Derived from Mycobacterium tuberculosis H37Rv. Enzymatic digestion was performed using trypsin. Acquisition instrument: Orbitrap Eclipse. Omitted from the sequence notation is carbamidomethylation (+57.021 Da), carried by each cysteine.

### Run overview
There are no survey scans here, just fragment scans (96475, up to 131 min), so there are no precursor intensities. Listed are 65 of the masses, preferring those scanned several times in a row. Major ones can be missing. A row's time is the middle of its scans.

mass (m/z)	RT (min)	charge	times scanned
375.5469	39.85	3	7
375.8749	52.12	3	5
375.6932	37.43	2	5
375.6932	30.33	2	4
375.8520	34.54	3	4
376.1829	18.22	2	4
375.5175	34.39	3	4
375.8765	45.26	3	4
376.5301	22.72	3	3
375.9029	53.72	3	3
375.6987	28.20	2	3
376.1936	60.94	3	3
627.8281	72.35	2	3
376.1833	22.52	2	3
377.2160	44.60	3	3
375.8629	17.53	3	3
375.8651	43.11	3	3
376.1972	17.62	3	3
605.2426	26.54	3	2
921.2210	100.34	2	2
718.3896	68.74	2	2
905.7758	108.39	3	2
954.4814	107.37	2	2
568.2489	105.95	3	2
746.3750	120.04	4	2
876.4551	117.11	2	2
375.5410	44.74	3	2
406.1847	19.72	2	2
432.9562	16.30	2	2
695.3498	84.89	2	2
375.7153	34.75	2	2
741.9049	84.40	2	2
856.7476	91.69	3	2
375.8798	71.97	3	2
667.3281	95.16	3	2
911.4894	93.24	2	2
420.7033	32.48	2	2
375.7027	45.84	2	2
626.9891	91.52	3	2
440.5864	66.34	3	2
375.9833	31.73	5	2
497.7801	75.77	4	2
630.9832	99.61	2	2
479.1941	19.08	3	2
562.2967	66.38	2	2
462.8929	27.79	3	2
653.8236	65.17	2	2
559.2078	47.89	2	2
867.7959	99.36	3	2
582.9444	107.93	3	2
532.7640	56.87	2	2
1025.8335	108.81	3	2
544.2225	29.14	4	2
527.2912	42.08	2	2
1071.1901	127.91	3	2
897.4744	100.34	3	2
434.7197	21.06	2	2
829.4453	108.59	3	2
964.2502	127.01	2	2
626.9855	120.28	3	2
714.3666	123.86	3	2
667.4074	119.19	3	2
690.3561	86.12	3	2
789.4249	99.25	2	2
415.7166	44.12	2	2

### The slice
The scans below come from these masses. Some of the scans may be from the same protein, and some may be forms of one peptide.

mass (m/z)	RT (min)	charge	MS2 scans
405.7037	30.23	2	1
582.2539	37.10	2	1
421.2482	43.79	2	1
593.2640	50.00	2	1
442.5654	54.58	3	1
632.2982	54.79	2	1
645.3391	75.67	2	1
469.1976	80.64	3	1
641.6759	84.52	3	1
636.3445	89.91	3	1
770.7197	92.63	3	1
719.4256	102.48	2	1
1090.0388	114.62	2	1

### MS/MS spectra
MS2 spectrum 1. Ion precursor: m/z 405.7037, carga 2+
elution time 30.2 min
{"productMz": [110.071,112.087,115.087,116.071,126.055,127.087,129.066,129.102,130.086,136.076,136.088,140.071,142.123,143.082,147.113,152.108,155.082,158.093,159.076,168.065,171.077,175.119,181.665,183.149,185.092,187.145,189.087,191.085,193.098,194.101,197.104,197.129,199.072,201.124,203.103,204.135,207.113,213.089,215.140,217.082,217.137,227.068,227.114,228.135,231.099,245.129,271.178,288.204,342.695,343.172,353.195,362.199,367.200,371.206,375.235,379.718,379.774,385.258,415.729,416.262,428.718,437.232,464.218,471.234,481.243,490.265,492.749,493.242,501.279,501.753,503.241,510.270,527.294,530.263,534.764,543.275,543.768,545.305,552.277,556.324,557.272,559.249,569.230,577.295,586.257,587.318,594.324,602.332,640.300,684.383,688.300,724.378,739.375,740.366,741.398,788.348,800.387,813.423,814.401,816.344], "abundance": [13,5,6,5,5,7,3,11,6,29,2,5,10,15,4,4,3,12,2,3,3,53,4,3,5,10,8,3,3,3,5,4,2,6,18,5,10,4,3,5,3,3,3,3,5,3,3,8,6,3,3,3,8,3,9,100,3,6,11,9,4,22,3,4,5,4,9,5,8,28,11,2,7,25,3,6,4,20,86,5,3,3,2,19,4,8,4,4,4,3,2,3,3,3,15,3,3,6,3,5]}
Call: SELNYGK, probability 90%
Source protein: Polyribonucleotide nucleotidyltransferase (gpsI, A0A655IDY8) (or a close relative)
Identified fragments:
- y(1)-H2O, 129.102
- y(1)-NH3, 130.086
- Imm-Y, 136.076
- y(1), 147.113
- a(2), 189.087
- b(2)-H2O, 199.072
- y(2), 204.135
- b(2), 217.082
- y(3), 367.200
- y(4)-NH3, 464.218
- y(4), 481.243
- y(5)-NH3, 577.295
- y(5), 594.324

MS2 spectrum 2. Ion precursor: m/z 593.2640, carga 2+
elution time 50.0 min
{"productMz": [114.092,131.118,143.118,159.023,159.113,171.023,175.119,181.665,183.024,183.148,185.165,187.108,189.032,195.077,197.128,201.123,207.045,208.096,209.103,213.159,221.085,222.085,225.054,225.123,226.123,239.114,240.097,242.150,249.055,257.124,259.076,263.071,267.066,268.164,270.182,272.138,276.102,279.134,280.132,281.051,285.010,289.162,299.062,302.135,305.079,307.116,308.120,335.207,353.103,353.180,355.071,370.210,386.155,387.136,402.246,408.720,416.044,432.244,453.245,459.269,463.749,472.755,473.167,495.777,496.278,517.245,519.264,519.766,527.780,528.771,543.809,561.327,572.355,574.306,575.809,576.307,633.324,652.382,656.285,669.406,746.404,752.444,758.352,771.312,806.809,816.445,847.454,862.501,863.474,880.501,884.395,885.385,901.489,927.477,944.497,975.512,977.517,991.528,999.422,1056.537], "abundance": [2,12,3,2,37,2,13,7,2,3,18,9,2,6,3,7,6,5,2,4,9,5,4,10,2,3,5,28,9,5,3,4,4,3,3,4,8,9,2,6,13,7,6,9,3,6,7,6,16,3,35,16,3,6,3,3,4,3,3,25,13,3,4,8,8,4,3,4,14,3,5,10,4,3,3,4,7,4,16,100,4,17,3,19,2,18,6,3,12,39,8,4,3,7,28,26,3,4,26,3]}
Call: SVDIDGCTYR, probability 99%
Source protein: Putative succinyl-diaminopimelate desuccinylase DapE (dapE, P9WHS9)
Identified fragments:
- a(2), 159.113
- y(1), 175.119
- b(2), 187.108
- b(3), 302.135
- y(6)²⁺, 386.155
- y(5), 656.285
- y(6), 771.312
- y(7), 884.395
- y(8), 999.422
Probable second peptide in the scan: IQQM[Oxidation]PLGINR, charge 2, m/z 593.33; its peaks: b(2) 242.150, y(2) 289.162, b(3) 370.210, y(3) 402.246, y(4) 459.269, b(4) 517.245, y(5) 572.355, y(6) 669.406, y(7) 816.445, y(8) 944.497

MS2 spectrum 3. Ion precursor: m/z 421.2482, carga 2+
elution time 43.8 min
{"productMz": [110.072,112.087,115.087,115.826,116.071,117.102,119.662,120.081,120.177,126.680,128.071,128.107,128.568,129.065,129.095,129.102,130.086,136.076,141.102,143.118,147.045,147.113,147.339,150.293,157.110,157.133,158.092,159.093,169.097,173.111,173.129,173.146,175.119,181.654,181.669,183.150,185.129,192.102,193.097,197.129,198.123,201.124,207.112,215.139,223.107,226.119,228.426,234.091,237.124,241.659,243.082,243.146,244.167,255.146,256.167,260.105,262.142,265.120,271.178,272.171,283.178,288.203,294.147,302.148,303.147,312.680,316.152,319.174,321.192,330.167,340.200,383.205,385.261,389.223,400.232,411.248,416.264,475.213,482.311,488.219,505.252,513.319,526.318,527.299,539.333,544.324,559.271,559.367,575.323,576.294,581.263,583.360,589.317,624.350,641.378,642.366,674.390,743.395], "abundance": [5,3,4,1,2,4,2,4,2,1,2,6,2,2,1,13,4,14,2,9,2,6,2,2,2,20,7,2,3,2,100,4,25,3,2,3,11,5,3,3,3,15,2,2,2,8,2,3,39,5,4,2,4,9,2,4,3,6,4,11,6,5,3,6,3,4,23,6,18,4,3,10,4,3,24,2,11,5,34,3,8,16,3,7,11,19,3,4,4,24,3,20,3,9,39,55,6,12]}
Call: SLPQQLR, probability 99%
Source protein: Polyribonucleotide nucleotidyltransferase (gpsI, A0A655IDY8) (or a close relative)
Identified fragments:
- Imm-R-NH3, 112.087
- y(1)-H2O, 157.110
- y(1)-NH3, 158.092
- a(2), 173.129
- y(1), 175.119
- b(2), 201.124
- y(2)-NH3, 271.178
- y(2), 288.203
- y(5)-NH3²⁺, 312.680
- y(5)²⁺, 321.192
- y(3), 416.264
- y(4)-NH3, 527.299
- y(4), 544.324
- y(5)-NH3, 624.350
- y(5), 641.378
Probable second peptide in the scan: VCTPLPR, charge 2, m/z 421.73; its peaks: y(2) 272.171, y(3) 385.261, y(4) 482.311, y(5) 583.360, y(6) 743.395

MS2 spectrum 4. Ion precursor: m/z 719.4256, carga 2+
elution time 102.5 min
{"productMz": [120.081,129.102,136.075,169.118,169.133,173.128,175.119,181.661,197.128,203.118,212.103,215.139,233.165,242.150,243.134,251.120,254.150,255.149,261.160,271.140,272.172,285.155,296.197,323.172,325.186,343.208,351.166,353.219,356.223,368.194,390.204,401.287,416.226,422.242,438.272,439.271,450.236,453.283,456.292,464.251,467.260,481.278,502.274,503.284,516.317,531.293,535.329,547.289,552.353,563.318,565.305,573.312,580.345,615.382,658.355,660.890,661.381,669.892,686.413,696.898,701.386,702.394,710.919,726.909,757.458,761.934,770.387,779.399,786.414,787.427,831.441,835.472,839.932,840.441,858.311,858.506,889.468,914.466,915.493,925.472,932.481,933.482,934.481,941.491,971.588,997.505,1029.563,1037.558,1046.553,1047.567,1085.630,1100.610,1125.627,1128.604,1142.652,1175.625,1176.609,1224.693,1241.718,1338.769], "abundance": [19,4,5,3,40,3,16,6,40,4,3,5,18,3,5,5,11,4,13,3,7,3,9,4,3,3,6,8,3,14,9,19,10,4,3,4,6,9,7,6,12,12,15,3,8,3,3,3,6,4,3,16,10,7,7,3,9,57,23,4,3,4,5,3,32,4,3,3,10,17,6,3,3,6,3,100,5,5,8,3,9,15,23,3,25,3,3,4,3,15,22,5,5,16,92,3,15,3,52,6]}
Call: VPVGNITAAVDLLR, probability 99%
Source protein: Putative succinyl-diaminopimelate desuccinylase DapE (dapE, P9WHS9)
Identified fragments:
- a(2), 169.133
- y(1), 175.119
- b(2), 197.128
- int(IT), 215.139
- int(AAV), 242.150
- int(PVG), 254.150
- int(VGN), 271.140
- int(GNI), 285.155
- b(3), 296.197
- b(4), 353.219
- int(PVGN), 368.194
- y(3), 401.287
- b(5)-NH3, 450.236
- b(5), 467.260
- int(PVGNI), 481.278
- y(4), 516.317
- a(6), 552.353
- b(6)-NH3, 563.318
- b(6), 580.345
- y(5), 615.382
- y(13)-H2O²⁺, 660.890
- y(13)-NH3²⁺, 661.381
- y(13)²⁺, 669.892
- y(6), 686.413
- p-NH3²⁺, 710.919
- y(7), 757.458
- y(8), 858.506
- y(9), 971.588
- b(11), 1037.558
- y(10), 1085.630
- y(11)-NH3, 1125.627
- y(11), 1142.652
- y(12)-NH3, 1224.693
- y(12), 1241.718
- y(13), 1338.769
Probable second peptide in the scan: FLELFQSDLAPR, charge 2, m/z 718.38; its peaks: b(2) 261.160, y(2) 272.172, y(3) 343.208, b(3) 390.204, y(4) 456.292, b(4) 503.284, y(6) 658.355, y(7) 786.414, y(8) 933.482

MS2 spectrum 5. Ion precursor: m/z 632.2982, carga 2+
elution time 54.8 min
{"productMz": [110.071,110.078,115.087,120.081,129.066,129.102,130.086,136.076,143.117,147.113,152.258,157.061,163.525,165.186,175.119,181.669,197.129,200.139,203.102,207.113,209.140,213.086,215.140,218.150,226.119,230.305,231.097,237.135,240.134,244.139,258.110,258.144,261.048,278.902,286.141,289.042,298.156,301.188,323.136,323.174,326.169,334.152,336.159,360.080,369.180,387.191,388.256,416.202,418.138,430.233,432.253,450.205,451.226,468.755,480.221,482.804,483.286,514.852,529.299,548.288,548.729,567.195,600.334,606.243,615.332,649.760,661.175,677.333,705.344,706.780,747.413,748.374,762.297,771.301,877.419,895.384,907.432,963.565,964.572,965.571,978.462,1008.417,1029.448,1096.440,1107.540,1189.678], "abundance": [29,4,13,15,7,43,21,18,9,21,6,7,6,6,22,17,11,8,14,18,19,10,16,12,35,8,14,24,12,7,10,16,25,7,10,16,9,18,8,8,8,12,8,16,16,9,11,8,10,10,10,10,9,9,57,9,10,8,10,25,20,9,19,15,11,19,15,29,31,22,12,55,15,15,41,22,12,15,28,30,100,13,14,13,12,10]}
Call: DGITEAECGIAK, probability 99%
Source protein: Polyribonucleotide nucleotidyltransferase (gpsI, A0A655IDY8) (or a close relative)
Identified fragments:
- y(1)-H2O, 129.102
- y(1)-NH3, 130.086
- y(1), 147.113
- y(2)-H2O, 200.139
- y(2), 218.150
- a(3), 258.144
- b(3), 286.141
- b(4)-H2O, 369.180
- b(4), 387.191
- y(4), 388.256
- y(5), 548.288
- y(6), 677.333
- y(7), 748.374
- y(8), 877.419
- y(9), 978.462

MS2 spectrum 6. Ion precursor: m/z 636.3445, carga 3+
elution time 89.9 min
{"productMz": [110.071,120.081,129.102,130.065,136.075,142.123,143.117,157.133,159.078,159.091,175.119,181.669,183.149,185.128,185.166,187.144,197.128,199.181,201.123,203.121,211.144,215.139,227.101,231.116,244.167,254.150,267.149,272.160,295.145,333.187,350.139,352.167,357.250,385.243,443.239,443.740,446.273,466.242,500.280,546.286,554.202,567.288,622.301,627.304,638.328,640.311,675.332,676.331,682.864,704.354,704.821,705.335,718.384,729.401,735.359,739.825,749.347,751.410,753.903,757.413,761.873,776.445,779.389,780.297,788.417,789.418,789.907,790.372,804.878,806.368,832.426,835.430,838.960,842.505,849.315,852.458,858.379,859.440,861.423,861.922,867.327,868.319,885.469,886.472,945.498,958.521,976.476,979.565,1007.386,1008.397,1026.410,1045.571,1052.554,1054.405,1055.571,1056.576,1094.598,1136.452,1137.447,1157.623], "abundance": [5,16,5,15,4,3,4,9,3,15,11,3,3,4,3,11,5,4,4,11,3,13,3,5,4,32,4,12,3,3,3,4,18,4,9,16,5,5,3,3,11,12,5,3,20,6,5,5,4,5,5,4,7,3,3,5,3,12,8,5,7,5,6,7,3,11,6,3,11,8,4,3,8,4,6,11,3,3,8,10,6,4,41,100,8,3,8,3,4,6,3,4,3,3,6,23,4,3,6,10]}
Call: MVVAAAGNVDHDGLVALVR, probability 90%
Source protein: Polyribonucleotide nucleotidyltransferase (gpsI, A0A655IDY8) (or a close relative)
Identified fragments:
- Imm-H, 110.071
- y(1), 175.119
- a(2), 203.121
- b(2), 231.116
- y(13)²⁺, 682.864
- y(14)²⁺, 718.384
- y(15)²⁺, 753.903
- y(16)²⁺, 789.418
- y(17)²⁺, 838.960
- y(8), 842.505
- y(9), 979.565
- y(10), 1094.598
Probable second peptide in the scan: ITGLPLEEIER, charge 2, m/z 635.36; its peaks: b(2) 215.139, b(3) 272.160, b(4) 385.243, y(4) 546.286, y(5) 675.332, y(6) 788.417, y(7) 885.469, y(9) 1055.571

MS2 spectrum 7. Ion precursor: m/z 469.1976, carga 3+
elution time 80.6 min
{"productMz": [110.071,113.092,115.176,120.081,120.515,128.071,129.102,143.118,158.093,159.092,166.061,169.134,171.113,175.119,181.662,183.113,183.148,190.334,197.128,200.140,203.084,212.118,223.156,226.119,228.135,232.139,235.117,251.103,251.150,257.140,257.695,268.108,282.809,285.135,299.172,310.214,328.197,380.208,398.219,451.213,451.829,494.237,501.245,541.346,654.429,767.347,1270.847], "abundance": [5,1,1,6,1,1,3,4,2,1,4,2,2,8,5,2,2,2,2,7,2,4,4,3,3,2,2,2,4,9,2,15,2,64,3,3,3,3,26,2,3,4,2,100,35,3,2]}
Call: no confident match

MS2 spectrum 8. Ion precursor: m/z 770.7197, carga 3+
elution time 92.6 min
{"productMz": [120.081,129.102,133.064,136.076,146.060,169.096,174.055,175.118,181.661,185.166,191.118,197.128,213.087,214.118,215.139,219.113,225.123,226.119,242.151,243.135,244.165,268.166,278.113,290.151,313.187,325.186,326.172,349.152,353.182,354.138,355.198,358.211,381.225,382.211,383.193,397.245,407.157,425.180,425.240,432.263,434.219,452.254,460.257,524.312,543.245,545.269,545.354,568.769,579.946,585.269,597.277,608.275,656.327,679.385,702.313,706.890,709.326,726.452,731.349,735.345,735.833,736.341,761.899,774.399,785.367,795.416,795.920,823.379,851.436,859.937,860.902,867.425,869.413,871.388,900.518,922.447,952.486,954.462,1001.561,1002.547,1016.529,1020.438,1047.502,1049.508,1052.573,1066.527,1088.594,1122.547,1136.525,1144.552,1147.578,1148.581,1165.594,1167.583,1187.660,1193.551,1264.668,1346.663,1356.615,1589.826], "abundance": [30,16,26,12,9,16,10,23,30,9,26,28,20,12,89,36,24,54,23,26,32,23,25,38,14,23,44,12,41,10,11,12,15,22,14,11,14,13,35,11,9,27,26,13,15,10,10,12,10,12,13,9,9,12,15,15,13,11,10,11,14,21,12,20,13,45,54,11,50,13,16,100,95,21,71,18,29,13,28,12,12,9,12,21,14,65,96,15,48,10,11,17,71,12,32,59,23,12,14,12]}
Call: FAALGIPAVNYGPGDPNLAHCR, probability 99%
Source protein: Putative succinyl-diaminopimelate desuccinylase DapE (dapE, P9WHS9)
Identified fragments:
- Imm-F, 120.081
- Imm-Y, 136.076
- y(1), 175.118
- a(2), 191.118
- b(2), 219.113
- int(ALG), 242.151
- int(GIP), 268.166
- b(3), 290.151
- int(AALG), 313.187
- int(PNL), 325.186
- int(PAVN), 382.211
- a(5), 432.263
- y(7)²⁺, 434.219
- b(5), 460.257
- y(4), 543.245
- y(10)²⁺, 568.769
- y(11)²⁺, 597.277
- y(5), 656.327
- y(13)²⁺, 735.833
- y(13)²⁺ 13C, 736.341
- y(14)²⁺, 785.367
- y(16)-NH3²⁺, 860.902
- y(7), 867.425
- y(16)²⁺, 869.413
- y(18)²⁺, 954.462
- y(10), 1136.525
- y(11), 1193.551
- y(12), 1356.615

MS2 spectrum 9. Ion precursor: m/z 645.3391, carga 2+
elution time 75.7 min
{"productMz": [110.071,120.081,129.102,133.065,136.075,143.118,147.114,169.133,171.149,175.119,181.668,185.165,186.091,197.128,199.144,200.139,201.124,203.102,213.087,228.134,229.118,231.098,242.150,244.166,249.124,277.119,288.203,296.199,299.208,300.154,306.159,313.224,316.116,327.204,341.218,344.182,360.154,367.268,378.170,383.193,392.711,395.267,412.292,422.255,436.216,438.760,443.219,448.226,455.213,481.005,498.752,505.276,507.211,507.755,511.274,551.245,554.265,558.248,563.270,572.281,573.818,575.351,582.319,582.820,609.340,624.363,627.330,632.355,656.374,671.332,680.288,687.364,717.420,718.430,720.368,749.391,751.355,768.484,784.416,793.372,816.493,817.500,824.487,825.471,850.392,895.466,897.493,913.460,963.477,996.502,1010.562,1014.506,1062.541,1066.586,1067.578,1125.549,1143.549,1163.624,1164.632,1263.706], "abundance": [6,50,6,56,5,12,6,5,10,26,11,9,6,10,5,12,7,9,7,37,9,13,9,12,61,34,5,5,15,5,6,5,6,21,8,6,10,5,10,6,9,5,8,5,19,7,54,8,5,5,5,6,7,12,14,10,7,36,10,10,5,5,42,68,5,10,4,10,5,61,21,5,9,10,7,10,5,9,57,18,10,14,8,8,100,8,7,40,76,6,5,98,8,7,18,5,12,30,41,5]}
Call: GGLVLGLEDSSSR, probability 99%
Source protein: Polyribonucleotide nucleotidyltransferase (gpsI, A0A655IDY8) (or a close relative)
Identified fragments:
- y(1), 175.119
- a(3), 200.139
- b(3), 228.134
- a(4), 299.208
- int(GLE), 300.154
- b(4), 327.204
- y(4), 436.216
- y(5), 551.245
- y(6), 680.288
- y(7), 793.372
- y(8), 850.392
- y(9), 963.477
- y(10), 1062.541
Probable second peptide in the scan: FETELLDHMR, charge 2, m/z 645.81; its peaks: b(2) 277.119, y(2) 306.159, b(3) 378.170, y(3) 443.219, b(4) 507.211, y(4) 558.248, y(5) 671.332, y(6) 784.416, y(7) 913.460, y(8) 1014.506, y(9) 1143.549

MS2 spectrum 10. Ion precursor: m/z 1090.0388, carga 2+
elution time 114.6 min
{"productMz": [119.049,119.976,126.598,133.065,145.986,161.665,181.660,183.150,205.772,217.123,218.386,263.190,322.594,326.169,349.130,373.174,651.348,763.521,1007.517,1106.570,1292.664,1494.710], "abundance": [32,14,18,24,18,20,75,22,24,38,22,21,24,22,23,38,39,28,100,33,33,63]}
Call: SAVDIAQAMDAVGGELNAFTAK, probability 90%
Source protein: Polyribonucleotide nucleotidyltransferase (gpsI, A0A655IDY8) (or a close relative)
Identified fragments:
- b(4), 373.174
- y(6), 651.348
- y(10), 1007.517
- y(11), 1106.570
- y(13), 1292.664
- y(15), 1494.710

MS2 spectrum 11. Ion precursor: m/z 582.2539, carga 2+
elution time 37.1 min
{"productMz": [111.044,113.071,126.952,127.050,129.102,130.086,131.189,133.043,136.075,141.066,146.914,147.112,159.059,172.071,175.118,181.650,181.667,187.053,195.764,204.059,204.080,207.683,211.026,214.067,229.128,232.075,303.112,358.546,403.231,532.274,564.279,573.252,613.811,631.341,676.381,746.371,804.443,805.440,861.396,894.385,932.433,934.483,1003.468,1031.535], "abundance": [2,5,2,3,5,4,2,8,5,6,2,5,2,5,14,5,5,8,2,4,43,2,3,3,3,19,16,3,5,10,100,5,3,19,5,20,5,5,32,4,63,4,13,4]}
Call: CAADDVEVER, probability 99%
Source protein: Polyribonucleotide nucleotidyltransferase (gpsI, A0A655IDY8) (or a close relative)
Identified fragments:
- a(1), 133.043
- y(1), 175.118
- a(2), 204.080
- b(2)-H2O, 214.067
- b(2), 232.075
- b(3), 303.112
- y(3), 403.231
- y(4), 532.274
- p-H2O²⁺, 573.252
- y(5), 631.341
- y(6), 746.371
- y(7), 861.396
- y(8), 932.433
- y(9), 1003.468

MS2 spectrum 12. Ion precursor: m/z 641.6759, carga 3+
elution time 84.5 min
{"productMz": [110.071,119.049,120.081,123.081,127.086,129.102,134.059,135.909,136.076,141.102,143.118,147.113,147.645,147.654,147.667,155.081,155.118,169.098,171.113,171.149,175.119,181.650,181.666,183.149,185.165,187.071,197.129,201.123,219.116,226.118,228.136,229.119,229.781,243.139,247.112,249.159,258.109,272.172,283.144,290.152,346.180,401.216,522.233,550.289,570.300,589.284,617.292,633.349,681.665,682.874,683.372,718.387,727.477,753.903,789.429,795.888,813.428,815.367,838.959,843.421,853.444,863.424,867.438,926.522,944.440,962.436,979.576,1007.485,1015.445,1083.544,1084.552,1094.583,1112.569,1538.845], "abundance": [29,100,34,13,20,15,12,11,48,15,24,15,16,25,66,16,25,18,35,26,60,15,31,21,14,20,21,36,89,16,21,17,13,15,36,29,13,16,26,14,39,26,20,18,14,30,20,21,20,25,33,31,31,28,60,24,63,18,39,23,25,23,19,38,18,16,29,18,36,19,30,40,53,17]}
Compared with scan 6, the neutral mass is about 15.99 Da heavier. Shared peaks include that scan's y(1), y(9), y(10), y(13)²⁺, y(14)²⁺, y(15)²⁺, y(16)²⁺ and y(17)²⁺. Shifted by that mass: that scan's b(2) to 247.112.
Call: M[Oxidation]VVAAAGNVDHDGLVALVR, probability 99%
Source protein: Polyribonucleotide nucleotidyltransferase (gpsI, A0A655IDY8) (or a close relative)
Identified fragments:
- Imm-H, 110.071
- y(1), 175.119
- a(2), 219.116
- b(2), 247.112
- b(3), 346.180
- y(13)²⁺, 682.874
- y(13)²⁺ 13C, 683.372
- y(14)²⁺, 718.387
- y(7), 727.477
- y(15)²⁺, 753.903
- y(16)²⁺, 789.429
- y(17)²⁺, 838.959
- b(10), 944.440
- y(9), 979.576
- y(10), 1094.583

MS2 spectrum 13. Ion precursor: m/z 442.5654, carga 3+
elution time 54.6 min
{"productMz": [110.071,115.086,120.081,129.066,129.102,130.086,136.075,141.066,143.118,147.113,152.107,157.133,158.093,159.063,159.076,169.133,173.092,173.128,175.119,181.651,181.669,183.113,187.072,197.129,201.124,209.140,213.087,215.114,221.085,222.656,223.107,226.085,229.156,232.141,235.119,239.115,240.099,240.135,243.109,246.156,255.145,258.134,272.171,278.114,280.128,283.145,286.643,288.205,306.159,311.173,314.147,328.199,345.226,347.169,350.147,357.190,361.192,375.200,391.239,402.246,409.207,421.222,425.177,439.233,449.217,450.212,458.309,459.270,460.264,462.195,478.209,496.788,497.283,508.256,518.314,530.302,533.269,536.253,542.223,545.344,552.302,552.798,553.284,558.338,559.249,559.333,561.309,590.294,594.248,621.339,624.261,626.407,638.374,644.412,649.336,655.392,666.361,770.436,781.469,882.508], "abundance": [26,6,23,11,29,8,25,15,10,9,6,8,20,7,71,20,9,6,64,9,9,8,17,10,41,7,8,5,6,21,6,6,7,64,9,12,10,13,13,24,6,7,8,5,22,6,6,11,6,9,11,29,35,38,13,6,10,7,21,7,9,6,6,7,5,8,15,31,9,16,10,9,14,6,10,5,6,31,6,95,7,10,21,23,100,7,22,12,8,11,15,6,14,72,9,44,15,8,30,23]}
Call: DAEQTHVSLGIR, probability 99%
Source protein: Polyribonucleotide nucleotidyltransferase (gpsI, A0A655IDY8) (or a close relative)
Identified fragments:
- Imm-H, 110.071
- y(1)-NH3, 158.093
- a(2), 159.076
- y(1), 175.119
- b(2), 187.072
- y(2), 288.205
- y(3)-NH3, 328.199
- y(3), 345.226
- y(7)²⁺, 391.239
- y(4), 458.309
- y(9)-H2O²⁺, 496.788
- y(9)-NH3²⁺, 497.283
- y(5), 545.344
- y(10)-H2O²⁺, 561.309
- y(6)-H2O, 626.407
- y(6), 644.412
- y(7), 781.469
- y(8), 882.508
Probable second peptide in the scan: KFYNLTPDDGR, charge 3, m/z 442.56; its peaks: y(2) 232.141, y(3) 347.169, b(3) 439.233, y(4) 462.195, y(5) 559.249, b(5) 666.361

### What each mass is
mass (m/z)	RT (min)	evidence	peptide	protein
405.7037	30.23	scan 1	SELNYGK	gpsI (or a close relative)
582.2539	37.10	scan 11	CAADDVEVER	gpsI (or a close relative)
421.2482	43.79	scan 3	SLPQQLR	gpsI (or a close relative)
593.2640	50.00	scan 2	SVDIDGCTYR	dapE
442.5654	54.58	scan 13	DAEQTHVSLGIR	gpsI (or a close relative)
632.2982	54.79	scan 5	DGITEAECGIAK	gpsI (or a close relative)
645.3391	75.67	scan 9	GGLVLGLEDSSSR	gpsI (or a close relative)
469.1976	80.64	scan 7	unlabelled	-
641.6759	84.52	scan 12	M[Oxidation]VVAAAGNVDHDGLVALVR	gpsI (or a close relative)
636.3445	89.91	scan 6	MVVAAAGNVDHDGLVALVR	gpsI (or a close relative)
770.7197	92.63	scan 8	FAALGIPAVNYGPGDPNLAHCR	dapE
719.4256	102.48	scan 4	VPVGNITAAVDLLR	dapE
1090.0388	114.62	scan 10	SAVDIAQAMDAVGGELNAFTAK	gpsI (or a close relative)

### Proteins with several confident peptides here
- Scans 1, 3, 5, 6, 9, 10, 11, 12 and 13: 8 peptides of Polyribonucleotide nucleotidyltransferase (gpsI, A0A655IDY8). These scans cover residues 753-774, 804-813, 877-895, 930-941, 1023-1034, 1039-1051, 1058-1064 and 1108-1114 of its 1118 residues. Each could also come from a close relative.
- Scans 2, 4 and 8: 3 peptides of Putative succinyl-diaminopimelate desuccinylase DapE (dapE, P9WHS9). These scans cover residues 208-217, 311-332 and 336-349 of its 354 residues.